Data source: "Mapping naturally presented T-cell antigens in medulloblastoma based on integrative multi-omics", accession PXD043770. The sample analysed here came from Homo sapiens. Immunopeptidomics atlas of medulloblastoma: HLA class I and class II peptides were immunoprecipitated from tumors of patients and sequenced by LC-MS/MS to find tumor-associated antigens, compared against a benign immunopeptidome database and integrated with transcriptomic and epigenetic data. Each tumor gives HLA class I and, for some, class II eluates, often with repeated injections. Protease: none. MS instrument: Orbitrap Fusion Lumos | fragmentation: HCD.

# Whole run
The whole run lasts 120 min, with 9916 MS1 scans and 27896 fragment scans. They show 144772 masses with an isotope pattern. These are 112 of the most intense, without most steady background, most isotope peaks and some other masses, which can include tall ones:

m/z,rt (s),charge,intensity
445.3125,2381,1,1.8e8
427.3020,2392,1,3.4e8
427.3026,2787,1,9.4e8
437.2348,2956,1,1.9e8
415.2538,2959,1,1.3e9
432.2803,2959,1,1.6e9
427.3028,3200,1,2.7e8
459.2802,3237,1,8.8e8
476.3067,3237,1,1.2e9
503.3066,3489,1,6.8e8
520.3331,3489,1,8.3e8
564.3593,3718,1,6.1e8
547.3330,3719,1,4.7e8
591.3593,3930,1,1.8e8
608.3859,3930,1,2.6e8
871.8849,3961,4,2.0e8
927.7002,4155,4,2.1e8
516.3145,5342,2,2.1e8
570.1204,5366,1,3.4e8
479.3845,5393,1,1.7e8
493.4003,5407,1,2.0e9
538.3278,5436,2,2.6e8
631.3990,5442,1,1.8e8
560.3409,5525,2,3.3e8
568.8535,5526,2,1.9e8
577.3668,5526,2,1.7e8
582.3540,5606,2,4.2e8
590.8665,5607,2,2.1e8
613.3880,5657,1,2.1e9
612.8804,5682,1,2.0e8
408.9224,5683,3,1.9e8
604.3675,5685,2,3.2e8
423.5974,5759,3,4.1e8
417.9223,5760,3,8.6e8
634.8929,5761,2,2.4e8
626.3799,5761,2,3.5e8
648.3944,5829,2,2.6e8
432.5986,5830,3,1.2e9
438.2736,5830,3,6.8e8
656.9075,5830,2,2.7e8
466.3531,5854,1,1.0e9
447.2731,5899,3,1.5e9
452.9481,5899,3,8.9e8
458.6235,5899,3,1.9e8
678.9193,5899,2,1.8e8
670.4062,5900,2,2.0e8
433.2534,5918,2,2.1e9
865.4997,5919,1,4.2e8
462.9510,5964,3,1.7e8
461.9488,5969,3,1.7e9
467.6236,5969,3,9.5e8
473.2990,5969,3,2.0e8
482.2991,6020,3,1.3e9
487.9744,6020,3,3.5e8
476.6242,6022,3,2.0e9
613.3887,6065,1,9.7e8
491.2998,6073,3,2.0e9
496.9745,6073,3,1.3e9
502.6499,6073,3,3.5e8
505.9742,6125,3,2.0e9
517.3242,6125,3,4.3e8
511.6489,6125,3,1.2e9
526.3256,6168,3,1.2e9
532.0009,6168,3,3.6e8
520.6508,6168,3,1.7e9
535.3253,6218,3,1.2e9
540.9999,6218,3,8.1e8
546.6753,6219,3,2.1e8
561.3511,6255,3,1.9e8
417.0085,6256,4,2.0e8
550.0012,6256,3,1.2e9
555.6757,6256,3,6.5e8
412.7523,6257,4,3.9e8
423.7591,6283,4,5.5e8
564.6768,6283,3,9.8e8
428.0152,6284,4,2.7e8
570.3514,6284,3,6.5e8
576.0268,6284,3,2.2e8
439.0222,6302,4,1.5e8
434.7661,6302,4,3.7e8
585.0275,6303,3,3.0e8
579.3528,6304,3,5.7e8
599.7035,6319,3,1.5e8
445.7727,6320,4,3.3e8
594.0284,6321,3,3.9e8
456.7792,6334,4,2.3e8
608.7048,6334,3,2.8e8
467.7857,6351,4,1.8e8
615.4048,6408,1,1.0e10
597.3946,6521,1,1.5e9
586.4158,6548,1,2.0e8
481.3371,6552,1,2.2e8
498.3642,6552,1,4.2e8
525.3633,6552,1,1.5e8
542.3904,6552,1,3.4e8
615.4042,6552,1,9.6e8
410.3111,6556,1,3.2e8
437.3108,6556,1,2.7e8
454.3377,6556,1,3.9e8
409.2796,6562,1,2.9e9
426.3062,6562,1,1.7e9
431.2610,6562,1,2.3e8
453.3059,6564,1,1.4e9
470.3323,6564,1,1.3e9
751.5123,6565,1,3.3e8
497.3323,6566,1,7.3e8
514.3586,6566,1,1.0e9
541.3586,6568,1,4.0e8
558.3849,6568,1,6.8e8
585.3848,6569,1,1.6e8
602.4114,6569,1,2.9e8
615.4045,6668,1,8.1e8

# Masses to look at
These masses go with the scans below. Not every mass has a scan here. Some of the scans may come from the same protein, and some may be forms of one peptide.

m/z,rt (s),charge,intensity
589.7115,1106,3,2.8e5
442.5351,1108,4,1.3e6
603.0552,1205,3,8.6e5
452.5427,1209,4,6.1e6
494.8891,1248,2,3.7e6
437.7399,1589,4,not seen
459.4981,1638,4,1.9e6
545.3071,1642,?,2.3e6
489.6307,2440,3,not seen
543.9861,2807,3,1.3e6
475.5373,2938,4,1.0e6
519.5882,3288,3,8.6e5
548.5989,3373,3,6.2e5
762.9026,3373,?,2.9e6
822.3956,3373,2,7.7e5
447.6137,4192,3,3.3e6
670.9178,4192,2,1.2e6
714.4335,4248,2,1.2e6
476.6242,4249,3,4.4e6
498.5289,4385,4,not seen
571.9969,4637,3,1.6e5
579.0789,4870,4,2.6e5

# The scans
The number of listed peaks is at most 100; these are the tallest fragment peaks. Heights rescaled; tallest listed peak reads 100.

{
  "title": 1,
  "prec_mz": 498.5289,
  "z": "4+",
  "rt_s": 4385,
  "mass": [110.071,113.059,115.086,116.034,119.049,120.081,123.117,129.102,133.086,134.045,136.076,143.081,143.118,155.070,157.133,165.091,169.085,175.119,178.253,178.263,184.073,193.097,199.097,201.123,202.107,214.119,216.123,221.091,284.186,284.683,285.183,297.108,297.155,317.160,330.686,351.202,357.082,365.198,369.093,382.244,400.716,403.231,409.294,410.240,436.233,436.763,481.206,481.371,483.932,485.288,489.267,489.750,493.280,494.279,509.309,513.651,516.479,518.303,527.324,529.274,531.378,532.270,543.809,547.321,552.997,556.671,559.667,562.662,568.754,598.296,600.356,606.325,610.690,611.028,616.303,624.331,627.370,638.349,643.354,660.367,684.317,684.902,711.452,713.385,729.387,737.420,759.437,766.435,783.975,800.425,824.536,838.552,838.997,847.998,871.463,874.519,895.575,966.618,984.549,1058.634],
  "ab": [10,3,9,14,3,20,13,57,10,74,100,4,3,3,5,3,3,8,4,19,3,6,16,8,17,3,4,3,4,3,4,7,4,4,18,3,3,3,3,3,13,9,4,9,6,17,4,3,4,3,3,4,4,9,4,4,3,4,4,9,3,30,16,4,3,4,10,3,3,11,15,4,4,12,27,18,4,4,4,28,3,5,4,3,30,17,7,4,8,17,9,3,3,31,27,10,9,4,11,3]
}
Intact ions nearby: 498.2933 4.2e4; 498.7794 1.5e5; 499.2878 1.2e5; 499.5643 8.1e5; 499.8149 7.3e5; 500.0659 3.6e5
Leading candidate: ERSGVSLAALKKALAAAGYD - fairly high, 90%
Source protein: Histone H1.4 (H1-4, P10412) (or a close relative)
Marked peaks: 134.045 = y1, 297.108 = y2, 529.274 = b5, 616.303 = b6, 729.387 = b7, 365.198 = b7++, 800.425 = b8, 400.716 = b8++, 871.463 = b9, 436.233 = b9++, 984.549 = b10, 783.975 = b16++, 847.998 = b18++, 116.034 = y1-H2O, 598.296 = b6-H2O, 838.997 = b18-H2O++, 214.119 = internal-AAA, 136.076 = Imm-Y

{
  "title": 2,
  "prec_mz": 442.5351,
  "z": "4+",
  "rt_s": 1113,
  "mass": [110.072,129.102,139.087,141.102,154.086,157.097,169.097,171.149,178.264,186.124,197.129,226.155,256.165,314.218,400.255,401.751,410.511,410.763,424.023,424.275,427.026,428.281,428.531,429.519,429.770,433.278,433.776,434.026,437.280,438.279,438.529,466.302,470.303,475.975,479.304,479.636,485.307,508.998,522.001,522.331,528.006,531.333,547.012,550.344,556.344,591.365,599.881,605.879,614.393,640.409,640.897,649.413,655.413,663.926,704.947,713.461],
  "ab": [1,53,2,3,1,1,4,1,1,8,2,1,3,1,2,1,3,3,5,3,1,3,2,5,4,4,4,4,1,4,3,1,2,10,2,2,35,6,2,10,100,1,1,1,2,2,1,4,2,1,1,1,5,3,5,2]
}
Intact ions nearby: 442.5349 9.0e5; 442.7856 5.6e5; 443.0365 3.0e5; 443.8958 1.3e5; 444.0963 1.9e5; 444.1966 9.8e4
Leading candidate: GKGVVVVIKRRSGQRK - fairly high, 90%
Source protein: Large ribosomal subunit protein eL28 (RPL28, P46779)
Marked peaks: 614.393 = y10++, 663.926 = y11++, 713.461 = y12++, 475.975 = y12+++, 508.998 = y13+++, 528.006 = y14+++, 428.281 = y15++++, 186.124 = b2, 129.102 = y1-H2O, 556.344 = y9-NH3++, 605.879 = y10-NH3++, 655.413 = y11-NH3++, 704.947 = y12-NH3++, 169.097 = b2-NH3, 438.279 = precursor-NH3++++, 157.097 = internal-GV, 256.165 = internal-GVV, 428.531 = y15++++ iso1, 438.529 = precursor-NH3++++ iso1

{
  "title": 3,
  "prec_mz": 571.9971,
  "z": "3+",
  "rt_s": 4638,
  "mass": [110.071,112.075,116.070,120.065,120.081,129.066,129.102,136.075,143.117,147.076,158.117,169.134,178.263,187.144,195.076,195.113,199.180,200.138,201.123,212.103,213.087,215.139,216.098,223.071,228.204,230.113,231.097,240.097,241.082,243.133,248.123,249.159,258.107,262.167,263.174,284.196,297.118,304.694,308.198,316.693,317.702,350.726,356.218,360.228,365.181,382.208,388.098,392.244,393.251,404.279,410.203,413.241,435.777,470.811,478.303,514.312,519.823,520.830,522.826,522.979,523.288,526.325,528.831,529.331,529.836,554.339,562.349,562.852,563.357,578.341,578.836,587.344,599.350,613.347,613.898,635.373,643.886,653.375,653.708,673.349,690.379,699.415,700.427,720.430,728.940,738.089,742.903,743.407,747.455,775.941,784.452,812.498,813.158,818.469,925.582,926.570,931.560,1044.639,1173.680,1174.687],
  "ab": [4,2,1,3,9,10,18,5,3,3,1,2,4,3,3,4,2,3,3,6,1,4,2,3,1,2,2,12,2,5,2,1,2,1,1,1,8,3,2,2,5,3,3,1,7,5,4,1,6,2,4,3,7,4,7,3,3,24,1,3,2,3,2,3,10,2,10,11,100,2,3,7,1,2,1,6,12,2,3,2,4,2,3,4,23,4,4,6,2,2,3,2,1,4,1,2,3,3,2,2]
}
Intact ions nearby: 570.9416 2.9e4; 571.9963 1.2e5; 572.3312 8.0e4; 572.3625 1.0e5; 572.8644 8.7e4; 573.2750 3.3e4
Leading candidate: EQGLIEILKKVSQQT - high, 99%
Source protein: Programmed cell death protein 5 (PDCD5, O14737)
Marked peaks: 120.065 = y1, 248.123 = y2, 690.379 = y6, 818.469 = y7, 931.560 = y8, 1044.639 = y9, 522.826 = y9++, 1173.680 = y10, 587.344 = y10++, 643.886 = y11++, 700.427 = y12++, 728.940 = y13++, 258.107 = b2, 231.097 = y2-NH3, 673.349 = y6-NH3, 514.312 = y9-NH3++, 578.341 = y10-H2O++, 578.836 = y10-NH3++, 635.373 = y11-NH3++, 720.430 = y13-NH3++, 784.452 = y14-NH3++, 240.097 = b2-H2O, 241.082 = b2-NH3, 297.118 = b3-H2O, 410.203 = b4-H2O, 523.288 = b5-H2O, 230.113 = a2, 284.196 = internal-GLI, 356.218 = internal-LIE, 413.241 = internal-GLIE, 1174.687 = y10 iso1

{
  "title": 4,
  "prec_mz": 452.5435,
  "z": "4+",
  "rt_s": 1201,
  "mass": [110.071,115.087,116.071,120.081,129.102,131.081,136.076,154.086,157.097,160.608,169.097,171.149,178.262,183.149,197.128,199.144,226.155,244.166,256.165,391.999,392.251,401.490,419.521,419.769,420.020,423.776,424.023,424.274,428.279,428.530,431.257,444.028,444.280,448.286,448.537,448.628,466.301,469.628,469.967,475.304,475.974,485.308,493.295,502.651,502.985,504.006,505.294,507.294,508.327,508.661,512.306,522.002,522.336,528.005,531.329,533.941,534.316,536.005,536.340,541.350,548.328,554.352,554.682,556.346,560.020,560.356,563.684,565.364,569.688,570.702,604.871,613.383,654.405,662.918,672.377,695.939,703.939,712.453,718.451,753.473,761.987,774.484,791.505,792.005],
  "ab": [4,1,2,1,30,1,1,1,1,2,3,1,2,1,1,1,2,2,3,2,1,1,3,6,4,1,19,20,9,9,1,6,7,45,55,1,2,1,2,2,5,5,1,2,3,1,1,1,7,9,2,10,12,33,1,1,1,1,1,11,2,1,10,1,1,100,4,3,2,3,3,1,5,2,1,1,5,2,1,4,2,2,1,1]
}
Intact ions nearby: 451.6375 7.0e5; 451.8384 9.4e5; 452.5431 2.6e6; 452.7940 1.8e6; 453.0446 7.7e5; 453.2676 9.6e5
Leading candidate: KGVVVVIKRRSGQRKP - high, 99%
Source protein: Large ribosomal subunit protein eL28 (RPL28, P46779)
Marked peaks: 116.071 = y1, 244.166 = y2, 672.377 = y6, 613.383 = y10++, 662.918 = y11++, 712.453 = y12++, 475.304 = y12+++, 761.987 = y13++, 508.327 = y13+++, 541.350 = y14+++, 560.356 = y15+++, 469.967 = b13+++, 522.002 = b14+++, 226.155 = y2-H2O, 548.328 = y9-NH3++, 604.871 = y10-NH3++, 654.405 = y11-NH3++, 703.939 = y12-NH3++, 753.473 = y13-NH3++, 169.097 = b2-NH3, 466.301 = b5-NH3, 695.939 = b13-NH3++, 448.286 = precursor-NH3++++, 129.102 = internal-GV-CO, 157.097 = internal-GV, 171.149 = internal-VV-CO, 199.144 = internal-VV, 256.165 = internal-GVV, 448.537 = precursor-NH3++++ iso1, 508.661 = y13+++ iso1, 522.336 = b14+++ iso1

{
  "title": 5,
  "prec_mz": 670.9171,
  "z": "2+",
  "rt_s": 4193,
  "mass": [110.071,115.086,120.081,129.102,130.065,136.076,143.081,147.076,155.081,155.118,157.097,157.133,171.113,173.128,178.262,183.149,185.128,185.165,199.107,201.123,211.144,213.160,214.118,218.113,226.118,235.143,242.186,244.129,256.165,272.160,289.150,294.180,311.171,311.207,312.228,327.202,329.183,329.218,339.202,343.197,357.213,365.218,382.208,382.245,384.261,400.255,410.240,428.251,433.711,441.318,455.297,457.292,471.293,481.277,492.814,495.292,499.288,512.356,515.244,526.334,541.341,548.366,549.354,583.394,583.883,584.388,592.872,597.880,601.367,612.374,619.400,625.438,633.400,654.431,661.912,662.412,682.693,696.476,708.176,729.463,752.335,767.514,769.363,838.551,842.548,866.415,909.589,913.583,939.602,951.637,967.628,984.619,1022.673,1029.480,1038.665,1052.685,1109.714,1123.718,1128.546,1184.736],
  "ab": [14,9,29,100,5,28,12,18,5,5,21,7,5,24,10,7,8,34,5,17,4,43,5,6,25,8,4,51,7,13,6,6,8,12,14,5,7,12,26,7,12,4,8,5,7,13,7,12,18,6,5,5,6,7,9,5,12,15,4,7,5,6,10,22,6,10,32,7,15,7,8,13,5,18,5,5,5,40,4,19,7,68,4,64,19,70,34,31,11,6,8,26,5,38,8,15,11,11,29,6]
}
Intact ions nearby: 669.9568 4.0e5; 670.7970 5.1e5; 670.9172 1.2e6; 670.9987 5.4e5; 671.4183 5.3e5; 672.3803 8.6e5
Leading candidate: GVSLAALKKALAAAG - high, 99%
Source protein: Histone H1.4 (H1-4, P10412) (or a close relative)
Marked peaks: 147.076 = y2, 218.113 = y3, 289.150 = y4, 601.367 = y7, 729.463 = y8, 842.548 = y9, 913.583 = y10, 457.292 = y10++, 984.619 = y11, 492.814 = y11++, 549.354 = y12++, 1184.736 = y13, 592.872 = y13++, 157.097 = b2, 244.129 = b3, 357.213 = b4, 428.251 = b5, 499.288 = b6, 612.374 = b7, 939.602 = b10, 1052.685 = b11, 1123.718 = b12, 597.880 = b13++, 633.400 = b14++, 226.118 = b3-H2O, 339.202 = b4-H2O, 410.240 = b5-H2O, 481.277 = b6-H2O, 129.102 = a2, 329.218 = a4, 400.255 = a5, 471.293 = a6, 661.912 = precursor-H2O++, 214.118 = internal-AAA, 256.165 = internal-LAA, 272.160 = internal-SLA, 327.202 = internal-ALAA, 343.197 = internal-SLAA, 384.261 = internal-AALK, 441.318 = internal-ALKK, 662.412 = precursor-H2O++ iso1

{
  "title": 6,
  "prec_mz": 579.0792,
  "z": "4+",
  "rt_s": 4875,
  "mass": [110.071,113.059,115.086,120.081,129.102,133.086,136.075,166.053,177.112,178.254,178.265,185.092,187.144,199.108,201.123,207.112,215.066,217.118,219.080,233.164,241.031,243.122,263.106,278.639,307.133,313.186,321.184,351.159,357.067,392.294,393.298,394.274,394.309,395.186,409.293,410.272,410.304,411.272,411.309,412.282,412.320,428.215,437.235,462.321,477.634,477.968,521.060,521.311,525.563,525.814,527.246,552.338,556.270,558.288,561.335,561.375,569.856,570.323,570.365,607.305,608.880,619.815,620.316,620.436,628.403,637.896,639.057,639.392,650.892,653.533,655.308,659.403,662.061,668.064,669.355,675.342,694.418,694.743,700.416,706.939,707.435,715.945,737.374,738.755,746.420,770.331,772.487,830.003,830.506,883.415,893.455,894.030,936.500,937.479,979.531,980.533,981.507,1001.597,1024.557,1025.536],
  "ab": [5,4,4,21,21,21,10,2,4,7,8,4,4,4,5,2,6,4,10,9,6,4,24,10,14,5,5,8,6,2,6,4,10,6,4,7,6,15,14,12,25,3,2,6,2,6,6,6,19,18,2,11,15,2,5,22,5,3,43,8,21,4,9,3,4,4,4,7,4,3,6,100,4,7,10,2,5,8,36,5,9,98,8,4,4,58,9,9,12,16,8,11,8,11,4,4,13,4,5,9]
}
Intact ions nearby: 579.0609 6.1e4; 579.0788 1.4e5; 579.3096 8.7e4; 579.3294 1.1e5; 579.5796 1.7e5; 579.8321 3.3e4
Leading candidate: [+42.0106]-GDPSKQDILTIFKRLRSVPT - high, 99%
Source protein: ADP-ribosylation factor GTPase-activating protein 3 (ARFGAP3, Q9NP61)
Marked peaks: 217.118 = y2, 552.338 = y9++, 608.880 = y10++, 659.403 = y11++, 715.945 = y12++, 477.634 = y12+++, 772.487 = y13++, 830.003 = y14++, 894.030 = y15++, 639.057 = y16+++, 1001.597 = y17++, 668.064 = y17+++, 700.416 = y18+++, 525.563 = y18++++, 738.755 = y19+++, 215.066 = b2, 527.246 = b5, 655.308 = b6, 770.331 = b7, 883.415 = b8, 199.108 = y2-H2O, 650.892 = y11-NH3++, 706.939 = y12-H2O++, 707.435 = y12-NH3++, 185.092 = internal-PS, 313.186 = internal-PSK, 428.215 = internal-DPSK, 556.270 = internal-PSKQD, 669.355 = internal-PSKQDI, 120.081 = Imm-F, 525.814 = y18++++ iso1, 639.392 = y16+++ iso1, 830.506 = y14++ iso1

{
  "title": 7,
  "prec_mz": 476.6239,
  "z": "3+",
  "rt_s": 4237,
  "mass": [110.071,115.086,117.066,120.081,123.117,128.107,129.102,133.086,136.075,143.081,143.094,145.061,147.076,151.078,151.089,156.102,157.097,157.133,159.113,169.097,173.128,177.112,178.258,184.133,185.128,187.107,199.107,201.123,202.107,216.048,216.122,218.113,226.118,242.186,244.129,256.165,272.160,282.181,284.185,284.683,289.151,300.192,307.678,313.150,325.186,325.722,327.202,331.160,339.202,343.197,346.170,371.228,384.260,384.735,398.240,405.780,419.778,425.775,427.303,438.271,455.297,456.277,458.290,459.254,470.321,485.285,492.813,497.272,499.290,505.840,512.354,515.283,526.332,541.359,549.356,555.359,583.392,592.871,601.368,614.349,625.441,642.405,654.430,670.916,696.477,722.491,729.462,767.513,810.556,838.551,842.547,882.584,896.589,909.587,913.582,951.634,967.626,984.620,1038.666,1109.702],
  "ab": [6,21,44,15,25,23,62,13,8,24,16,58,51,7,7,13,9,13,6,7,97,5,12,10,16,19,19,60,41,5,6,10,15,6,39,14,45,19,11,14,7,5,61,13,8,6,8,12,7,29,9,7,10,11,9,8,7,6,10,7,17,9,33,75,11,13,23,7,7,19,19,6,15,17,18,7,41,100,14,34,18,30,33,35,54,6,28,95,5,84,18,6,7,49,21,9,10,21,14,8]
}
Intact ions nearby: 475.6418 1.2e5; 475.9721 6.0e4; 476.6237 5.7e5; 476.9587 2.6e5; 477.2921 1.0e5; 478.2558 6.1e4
Against scan 5, this peptide measures about 87.03 Da heavier. Recurring here: that scan's y7, y8, y9, y10, y11, y11++, y12++ and y13++. Shifted by that mass: scan 5's b2 to 244.129 (b3 here), b3 to 331.160 (b4 here), b5 to 515.283 (b6 here).
Leading candidate: SGVSLAALKKALAAAG - high, 99%
Source protein: Histone H1.4 (H1-4, P10412) (or a close relative)
Marked peaks: 147.076 = y2, 218.113 = y3, 289.151 = y4, 601.368 = y7, 729.462 = y8, 842.547 = y9, 913.582 = y10, 984.620 = y11, 492.813 = y11++, 549.356 = y12++, 592.871 = y13++, 642.405 = y14++, 670.916 = y15++, 145.061 = b2, 244.129 = b3, 331.160 = b4, 515.283 = b6, 226.118 = b3-H2O, 313.150 = b4-H2O, 497.272 = b6-H2O, 117.066 = a2, 256.165 = internal-LAA, 272.160 = internal-SLA, 282.181 = internal-VSL-H2O, 300.192 = internal-VSL, 327.202 = internal-ALAA, 343.197 = internal-SLAA, 371.228 = internal-VSLA, 384.260 = internal-AALK

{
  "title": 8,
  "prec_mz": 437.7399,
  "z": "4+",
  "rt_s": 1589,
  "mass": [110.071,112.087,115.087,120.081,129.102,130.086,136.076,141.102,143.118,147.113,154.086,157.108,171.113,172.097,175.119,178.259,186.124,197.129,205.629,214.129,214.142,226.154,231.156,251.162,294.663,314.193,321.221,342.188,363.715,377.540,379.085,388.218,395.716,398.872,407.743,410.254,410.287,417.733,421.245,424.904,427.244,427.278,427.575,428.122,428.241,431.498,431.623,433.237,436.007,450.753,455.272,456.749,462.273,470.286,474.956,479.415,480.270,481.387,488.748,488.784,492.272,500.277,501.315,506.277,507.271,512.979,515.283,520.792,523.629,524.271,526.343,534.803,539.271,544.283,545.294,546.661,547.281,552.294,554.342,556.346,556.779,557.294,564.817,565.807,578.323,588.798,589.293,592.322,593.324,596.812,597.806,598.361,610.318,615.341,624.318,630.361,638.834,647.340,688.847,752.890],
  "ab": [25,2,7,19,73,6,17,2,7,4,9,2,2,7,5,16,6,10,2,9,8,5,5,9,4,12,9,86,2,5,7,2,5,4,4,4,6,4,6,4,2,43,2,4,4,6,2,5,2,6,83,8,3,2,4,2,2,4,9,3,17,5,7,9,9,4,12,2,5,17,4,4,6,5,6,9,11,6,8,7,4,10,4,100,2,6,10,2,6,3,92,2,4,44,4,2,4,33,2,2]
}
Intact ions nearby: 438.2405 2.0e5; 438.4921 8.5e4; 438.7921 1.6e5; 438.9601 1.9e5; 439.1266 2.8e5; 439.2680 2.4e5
Leading candidate: RGQIVFM[+15.9949]NREPKRT - high, 99%
Source protein: Complement C4-A (C4A, P0C0L4) (or a close relative)
Marked peaks: 501.315 = y4, 251.162 = y4++, 630.361 = y5, 450.753 = y7++, 524.271 = y8++, 597.806 = y9++, 398.872 = y9+++, 647.340 = y10++, 214.129 = b2, 342.188 = b3, 455.272 = b4, 554.342 = b5, 624.318 = b10++, 492.272 = y8-CH4SO++, 565.807 = y9-CH4SO++, 588.798 = y9-H2O++, 589.293 = y9-NH3++, 615.341 = y10-CH4SO++, 314.193 = a3, 427.278 = a4, 526.343 = a5, 433.237 = precursor-H2O++++, 112.087 = Imm-R-NH3, 120.081 = Imm-F

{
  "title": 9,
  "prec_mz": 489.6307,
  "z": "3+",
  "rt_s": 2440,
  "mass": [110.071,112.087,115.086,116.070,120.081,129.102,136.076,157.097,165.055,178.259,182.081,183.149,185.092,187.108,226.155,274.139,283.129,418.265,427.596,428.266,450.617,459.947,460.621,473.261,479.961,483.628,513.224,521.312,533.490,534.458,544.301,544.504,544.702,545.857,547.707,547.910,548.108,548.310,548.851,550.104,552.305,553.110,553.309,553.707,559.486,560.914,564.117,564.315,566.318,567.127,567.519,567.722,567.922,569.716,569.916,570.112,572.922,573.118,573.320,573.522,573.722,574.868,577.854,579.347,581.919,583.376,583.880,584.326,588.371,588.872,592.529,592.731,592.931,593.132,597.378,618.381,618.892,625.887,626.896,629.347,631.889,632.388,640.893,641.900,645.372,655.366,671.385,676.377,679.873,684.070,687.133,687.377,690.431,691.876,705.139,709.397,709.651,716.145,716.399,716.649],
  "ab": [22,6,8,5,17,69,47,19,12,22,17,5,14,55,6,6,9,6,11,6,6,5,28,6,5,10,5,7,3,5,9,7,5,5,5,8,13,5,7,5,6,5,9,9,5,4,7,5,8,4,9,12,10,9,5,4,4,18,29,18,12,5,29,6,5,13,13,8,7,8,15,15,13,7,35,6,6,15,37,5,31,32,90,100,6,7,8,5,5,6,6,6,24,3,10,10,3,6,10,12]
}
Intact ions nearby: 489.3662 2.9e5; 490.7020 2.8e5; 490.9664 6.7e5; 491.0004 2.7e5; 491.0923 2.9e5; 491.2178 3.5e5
Leading candidate: SPKLRTLARGLSPA - fairly high, 95%
Source protein: Heparanase (HPSE, Q9Y251)
Marked peaks: 187.108 = y2, 274.139 = y3, 671.385 = y7, 521.312 = y10++, 577.854 = y11++, 641.900 = y12++, 690.431 = y13++, 460.621 = y13+++, 185.092 = b2, 157.097 = b3++, 597.378 = b11++, 640.893 = b12++, 588.371 = b11-H2O++, 631.889 = b12-H2O++, 483.628 = precursor-H2O+++, 112.087 = Imm-R-NH3, 588.872 = b11-H2O++ iso1, 632.388 = b12-H2O++ iso1

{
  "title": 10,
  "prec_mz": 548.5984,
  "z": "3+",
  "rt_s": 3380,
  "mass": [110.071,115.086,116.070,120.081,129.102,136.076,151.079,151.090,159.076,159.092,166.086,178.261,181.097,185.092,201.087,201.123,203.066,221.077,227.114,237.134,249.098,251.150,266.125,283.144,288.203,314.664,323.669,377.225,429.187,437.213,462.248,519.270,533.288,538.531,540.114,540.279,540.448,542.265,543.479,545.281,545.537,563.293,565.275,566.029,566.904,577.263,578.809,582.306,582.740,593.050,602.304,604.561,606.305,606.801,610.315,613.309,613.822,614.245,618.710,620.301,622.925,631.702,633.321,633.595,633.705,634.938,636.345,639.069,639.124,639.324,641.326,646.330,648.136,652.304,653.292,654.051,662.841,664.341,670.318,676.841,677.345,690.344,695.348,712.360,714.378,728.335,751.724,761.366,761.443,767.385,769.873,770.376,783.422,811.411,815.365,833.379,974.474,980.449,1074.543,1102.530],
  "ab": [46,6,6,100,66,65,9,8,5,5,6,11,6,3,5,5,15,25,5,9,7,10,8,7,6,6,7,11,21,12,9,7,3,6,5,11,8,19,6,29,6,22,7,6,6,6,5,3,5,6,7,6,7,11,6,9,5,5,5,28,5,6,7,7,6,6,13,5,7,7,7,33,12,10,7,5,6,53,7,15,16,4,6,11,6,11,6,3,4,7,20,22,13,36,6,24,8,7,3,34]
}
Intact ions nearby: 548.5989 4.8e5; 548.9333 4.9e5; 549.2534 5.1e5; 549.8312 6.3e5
Leading candidate: SRFATTFYQHLADS - high, 99%
Source protein: Antithrombin-III (SERPINC1, P01008)
Marked peaks: 221.077 = y2, 670.318 = y6, 833.379 = y7, 980.449 = y8, 462.248 = b4, 563.293 = b5, 664.341 = b6, 811.411 = b7, 974.474 = b8, 1102.530 = b9, 620.301 = b10++, 676.841 = b11++, 712.360 = b12++, 769.873 = b13++, 203.066 = y2-H2O, 652.304 = y6-H2O, 653.292 = y6-NH3, 815.365 = y7-H2O, 227.114 = b2-NH3, 545.281 = b5-H2O, 646.330 = b6-H2O, 323.669 = b6-H2O++, 761.366 = b13-NH3++, 636.345 = a6, 1074.543 = a9, 251.150 = internal-HL, 266.125 = internal-QH, 429.187 = internal-YQH, 437.213 = internal-HLAD, 110.071 = Imm-H, 120.081 = Imm-F, 136.076 = Imm-Y, 677.345 = b11++ iso1, 770.376 = b13++ iso1

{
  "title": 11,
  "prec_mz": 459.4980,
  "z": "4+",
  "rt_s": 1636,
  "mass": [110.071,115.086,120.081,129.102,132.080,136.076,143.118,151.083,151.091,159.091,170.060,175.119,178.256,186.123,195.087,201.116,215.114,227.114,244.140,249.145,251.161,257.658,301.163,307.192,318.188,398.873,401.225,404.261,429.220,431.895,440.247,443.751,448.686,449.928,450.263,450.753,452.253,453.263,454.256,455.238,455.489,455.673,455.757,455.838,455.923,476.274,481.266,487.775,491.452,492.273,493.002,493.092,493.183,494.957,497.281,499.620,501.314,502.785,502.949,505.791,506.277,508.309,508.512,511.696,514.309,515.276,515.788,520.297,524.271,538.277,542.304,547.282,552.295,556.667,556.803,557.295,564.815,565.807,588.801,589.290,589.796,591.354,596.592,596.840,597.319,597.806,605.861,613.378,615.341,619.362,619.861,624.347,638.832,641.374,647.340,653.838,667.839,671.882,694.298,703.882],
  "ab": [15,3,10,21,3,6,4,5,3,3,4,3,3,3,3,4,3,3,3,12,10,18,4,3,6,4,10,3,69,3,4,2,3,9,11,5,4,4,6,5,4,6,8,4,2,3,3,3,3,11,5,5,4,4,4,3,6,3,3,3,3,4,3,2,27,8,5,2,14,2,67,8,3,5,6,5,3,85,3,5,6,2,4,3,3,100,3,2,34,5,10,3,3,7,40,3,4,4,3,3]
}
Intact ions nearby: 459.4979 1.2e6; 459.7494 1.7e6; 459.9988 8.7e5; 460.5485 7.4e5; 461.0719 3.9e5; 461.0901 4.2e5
Relative to scan 8, the neutral mass is about 87.03 Da heavier. Shared peaks include scan 8's y4, y4++, y7++, y8++, y9++, y9+++ and y10++. Shifted by that mass, divided by the ion's charge: that scan's b2 to 301.163 (b3 here), b3 to 429.220 (b4 here), b4 to 542.304 (b5 here), b5 to 641.374 (b6 here), b10++ to 667.839 (b11++ here).
Leading candidate: SRGQIVFM[+15.9949]NREPKRT - high, 99%
Source protein: Complement C4-A (C4A, P0C0L4) (or a close relative)
Marked peaks: 404.261 = y3, 501.314 = y4, 251.161 = y4++, 450.753 = y7++, 524.271 = y8++, 597.806 = y9++, 398.873 = y9+++, 647.340 = y10++, 431.895 = y10+++, 703.882 = y11++, 244.140 = b2, 301.163 = b3, 151.083 = b3++, 429.220 = b4, 215.114 = b4++, 542.304 = b5, 641.374 = b6, 667.839 = b11++, 492.273 = y8-CH4SO++, 565.807 = y9-CH4SO++, 588.801 = y9-H2O++, 589.290 = y9-NH3++, 615.341 = y10-CH4SO++, 638.832 = y10-NH3++, 671.882 = y11-CH4SO++, 227.114 = b2-NH3, 624.347 = b6-NH3, 401.225 = a4, 514.309 = a5, 613.378 = a6, 455.238 = precursor-NH3++++, 120.081 = Imm-F, 455.489 = precursor-NH3++++ iso1, 589.796 = y9-NH3++ iso1

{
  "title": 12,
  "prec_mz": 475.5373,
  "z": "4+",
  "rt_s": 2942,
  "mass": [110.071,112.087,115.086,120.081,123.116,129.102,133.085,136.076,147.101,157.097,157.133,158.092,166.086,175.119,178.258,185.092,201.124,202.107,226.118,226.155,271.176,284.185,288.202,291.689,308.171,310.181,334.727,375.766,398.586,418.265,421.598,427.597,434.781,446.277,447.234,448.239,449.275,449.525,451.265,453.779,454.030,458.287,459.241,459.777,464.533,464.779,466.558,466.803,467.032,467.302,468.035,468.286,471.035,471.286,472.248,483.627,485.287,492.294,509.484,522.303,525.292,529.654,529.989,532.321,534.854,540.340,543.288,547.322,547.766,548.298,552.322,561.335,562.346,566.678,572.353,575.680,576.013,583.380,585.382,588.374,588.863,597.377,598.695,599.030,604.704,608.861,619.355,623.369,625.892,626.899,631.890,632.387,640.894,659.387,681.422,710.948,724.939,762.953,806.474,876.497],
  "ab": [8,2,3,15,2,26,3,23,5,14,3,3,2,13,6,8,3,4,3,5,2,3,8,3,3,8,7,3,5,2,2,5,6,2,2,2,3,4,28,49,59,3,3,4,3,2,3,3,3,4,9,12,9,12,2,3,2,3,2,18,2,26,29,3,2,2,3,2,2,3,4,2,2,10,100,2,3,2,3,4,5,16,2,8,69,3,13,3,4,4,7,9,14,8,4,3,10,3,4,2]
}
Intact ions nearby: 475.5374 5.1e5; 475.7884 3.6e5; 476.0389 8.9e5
Relative to scan 9, the neutral mass is about 432.25 Da heavier. Recurring here: that scan's b2, b3++, b11++ and b12++. Shifted by that mass, divided by the ion's charge: that scan's y2 to 619.355 (y5 here), y13+++ to 604.704 (y16+++ here).
Leading candidate: SPKLRTLARGLSPAYLR - high, 99%
Source protein: Heparanase (HPSE, Q9Y251)
Marked peaks: 175.119 = y1, 288.202 = y2, 451.265 = y3, 522.303 = y4, 619.355 = y5, 310.181 = y5++, 876.497 = y8, 552.322 = y10++, 608.861 = y11++, 659.387 = y12++, 529.654 = y14+++, 572.353 = y15+++, 604.704 = y16+++, 453.779 = y16++++, 185.092 = b2, 157.097 = b3++, 291.689 = b5++, 597.377 = b11++, 398.586 = b11+++, 640.894 = b12++, 427.597 = b12+++, 724.939 = b14++, 483.627 = b14+++, 806.474 = b15++, 575.680 = b16+++, 158.092 = y1-NH3, 271.176 = y2-NH3, 532.321 = b10-NH3++, 588.374 = b11-H2O++, 588.863 = b11-NH3++, 631.890 = b12-H2O++, 471.035 = precursor-H2O++++, 471.286 = precursor-NH3++++, 201.124 = internal-LS, 226.155 = internal-PK, 112.087 = Imm-R-NH3, 136.076 = Imm-Y, 454.030 = y16++++ iso1, 529.989 = y14+++ iso1, 576.013 = b16+++ iso1, 632.387 = b12-H2O++ iso1

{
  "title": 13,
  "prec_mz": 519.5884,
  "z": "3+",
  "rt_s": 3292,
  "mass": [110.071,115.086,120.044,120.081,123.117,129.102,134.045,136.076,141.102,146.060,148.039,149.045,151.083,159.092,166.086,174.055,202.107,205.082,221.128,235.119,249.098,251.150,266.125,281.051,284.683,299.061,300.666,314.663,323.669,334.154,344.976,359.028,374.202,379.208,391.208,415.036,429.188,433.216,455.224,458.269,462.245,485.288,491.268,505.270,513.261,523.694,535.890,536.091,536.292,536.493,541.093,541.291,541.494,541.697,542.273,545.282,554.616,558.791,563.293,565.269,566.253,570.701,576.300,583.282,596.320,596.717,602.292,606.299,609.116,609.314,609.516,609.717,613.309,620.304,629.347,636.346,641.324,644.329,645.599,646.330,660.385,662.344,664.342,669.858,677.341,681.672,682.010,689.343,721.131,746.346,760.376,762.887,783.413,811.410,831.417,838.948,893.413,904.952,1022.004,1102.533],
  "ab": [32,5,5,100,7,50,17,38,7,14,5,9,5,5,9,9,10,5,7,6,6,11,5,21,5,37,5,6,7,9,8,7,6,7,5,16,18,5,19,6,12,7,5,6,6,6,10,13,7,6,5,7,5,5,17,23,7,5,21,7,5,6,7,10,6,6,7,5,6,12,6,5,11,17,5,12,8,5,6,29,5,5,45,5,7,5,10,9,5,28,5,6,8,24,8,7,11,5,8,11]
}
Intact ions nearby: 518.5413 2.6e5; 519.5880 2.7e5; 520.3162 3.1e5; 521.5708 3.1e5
Against scan 10, the neutral mass is about 87.03 Da lighter. Recurring here: scan 10's b4, b5, b6, b7, b9 and b10++. Shifted by that mass: scan 10's y2 to 134.045 (y1 here), y6 to 583.282 (y5 here), y7 to 746.346 (y6 here), y8 to 893.413 (y7 here).
Leading candidate: SRFATTFYQHLAD - high, 99%
Source protein: Antithrombin-III (SERPINC1, P01008)
Marked peaks: 134.045 = y1, 205.082 = y2, 455.224 = y4, 583.282 = y5, 746.346 = y6, 893.413 = y7, 391.208 = b3, 462.245 = b4, 563.293 = b5, 664.342 = b6, 811.410 = b7, 1102.533 = b9, 620.304 = b10++, 565.269 = y5-H2O, 566.253 = y5-NH3, 545.282 = b5-H2O, 646.330 = b6-H2O, 323.669 = b6-H2O++, 636.346 = a6, 783.413 = a7, 251.150 = internal-HL, 266.125 = internal-QH, 379.208 = internal-QHL, 429.188 = internal-YQH, 542.273 = internal-YQHL, 110.071 = Imm-H, 120.081 = Imm-F, 136.076 = Imm-Y

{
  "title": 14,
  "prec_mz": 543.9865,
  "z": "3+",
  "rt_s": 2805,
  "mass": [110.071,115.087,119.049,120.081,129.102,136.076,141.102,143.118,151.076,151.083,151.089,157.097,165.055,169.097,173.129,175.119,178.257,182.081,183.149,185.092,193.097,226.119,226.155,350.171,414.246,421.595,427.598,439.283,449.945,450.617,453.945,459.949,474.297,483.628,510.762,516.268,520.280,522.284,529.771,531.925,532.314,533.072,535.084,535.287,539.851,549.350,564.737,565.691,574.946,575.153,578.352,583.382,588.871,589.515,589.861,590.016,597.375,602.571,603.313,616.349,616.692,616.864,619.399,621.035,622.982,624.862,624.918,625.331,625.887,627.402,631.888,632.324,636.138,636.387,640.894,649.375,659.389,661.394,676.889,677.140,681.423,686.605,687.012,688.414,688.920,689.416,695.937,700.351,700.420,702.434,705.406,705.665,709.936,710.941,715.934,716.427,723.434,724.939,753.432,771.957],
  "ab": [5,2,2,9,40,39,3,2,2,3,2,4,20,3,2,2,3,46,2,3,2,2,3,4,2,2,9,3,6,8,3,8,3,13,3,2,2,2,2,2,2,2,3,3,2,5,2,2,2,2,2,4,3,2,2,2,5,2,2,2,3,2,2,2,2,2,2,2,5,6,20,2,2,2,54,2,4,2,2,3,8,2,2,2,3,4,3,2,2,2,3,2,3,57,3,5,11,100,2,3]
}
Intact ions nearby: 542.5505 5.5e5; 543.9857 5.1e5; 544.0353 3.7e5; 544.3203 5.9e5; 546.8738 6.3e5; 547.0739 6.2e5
Relative to scan 9, the neutral mass is about 163.07 Da heavier. Recurring here: scan 9's b2, b3++, b11++ and b12++. Shifted by that mass, divided by the ion's charge: that scan's y2 to 350.171 (y3 here), y11++ to 659.389 (y12++ here), y12++ to 723.434 (y13++ here), y13++ to 771.957 (y14++ here).
Leading candidate: SPKLRTLARGLSPAY - high, 99%
Source protein: Heparanase (HPSE, Q9Y251)
Marked peaks: 182.081 = y1, 350.171 = y3, 659.389 = y12++, 723.434 = y13++, 771.957 = y14++, 185.092 = b2, 157.097 = b3++, 597.375 = b11++, 640.894 = b12++, 689.416 = b13++, 724.939 = b14++, 631.888 = b12-H2O++, 715.934 = b14-H2O++, 716.427 = b14-NH3++, 141.102 = internal-PA-CO, 169.097 = internal-PA, 226.155 = internal-PK, 414.246 = internal-RGLS, 136.076 = Imm-Y

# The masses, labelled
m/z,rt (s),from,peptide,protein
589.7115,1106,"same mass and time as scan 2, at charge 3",GKGVVVVIKRRSGQRK,RPL28
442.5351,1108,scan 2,GKGVVVVIKRRSGQRK,RPL28
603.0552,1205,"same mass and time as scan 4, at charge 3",KGVVVVIKRRSGQRKP,RPL28
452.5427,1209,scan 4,KGVVVVIKRRSGQRKP,RPL28
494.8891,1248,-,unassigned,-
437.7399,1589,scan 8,RGQIVFM[+15.9949]NREPKRT,C4A (or a close relative)
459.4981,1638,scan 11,SRGQIVFM[+15.9949]NREPKRT,C4A (or a close relative)
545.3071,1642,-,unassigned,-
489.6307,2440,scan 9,SPKLRTLARGLSPA,HPSE
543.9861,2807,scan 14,SPKLRTLARGLSPAY,HPSE
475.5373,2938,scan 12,SPKLRTLARGLSPAYLR,HPSE
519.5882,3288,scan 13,SRFATTFYQHLAD,SERPINC1
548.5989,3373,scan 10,SRFATTFYQHLADS,SERPINC1
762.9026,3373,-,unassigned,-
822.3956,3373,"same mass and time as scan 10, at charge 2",SRFATTFYQHLADS,SERPINC1
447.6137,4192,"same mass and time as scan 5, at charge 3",GVSLAALKKALAAAG,H1-4 (or a close relative)
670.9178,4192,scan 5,GVSLAALKKALAAAG,H1-4 (or a close relative)
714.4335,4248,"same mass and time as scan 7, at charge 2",SGVSLAALKKALAAAG,H1-4 (or a close relative)
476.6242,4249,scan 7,SGVSLAALKKALAAAG,H1-4 (or a close relative)
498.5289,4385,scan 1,ERSGVSLAALKKALAAAGYD,H1-4 (or a close relative)
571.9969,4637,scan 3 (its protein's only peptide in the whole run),EQGLIEILKKVSQQT,PDCD5 (rests on one peptide)
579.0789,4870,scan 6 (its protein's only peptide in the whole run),[+42.0106]-GDPSKQDILTIFKRLRSVPT,ARFGAP3 (rests on one peptide)

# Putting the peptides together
- Scans 1, 5 and 7: 3 peptides of Histone H1.4 (H1-4, P10412). These scans cover residues 53-72 of its 219 residues. Each could also come from a close relative.
- Scans 2 and 4: 2 peptides of Large ribosomal subunit protein eL28 (RPL28, P46779). These scans cover residues 57-73 of its 137 residues.
- Scans 8 and 11: 2 peptides of Complement C4-A (C4A, P0C0L4). These scans cover residues 511-525 of its 1744 residues. Each could also come from a close relative.
- Scans 9, 12 and 14: 3 peptides of Heparanase (HPSE, Q9Y251). These scans cover residues 77-93 of its 543 residues.
- Scans 10 and 13: 2 peptides of Antithrombin-III (SERPINC1, P01008). These scans cover residues 88-101 of its 464 residues.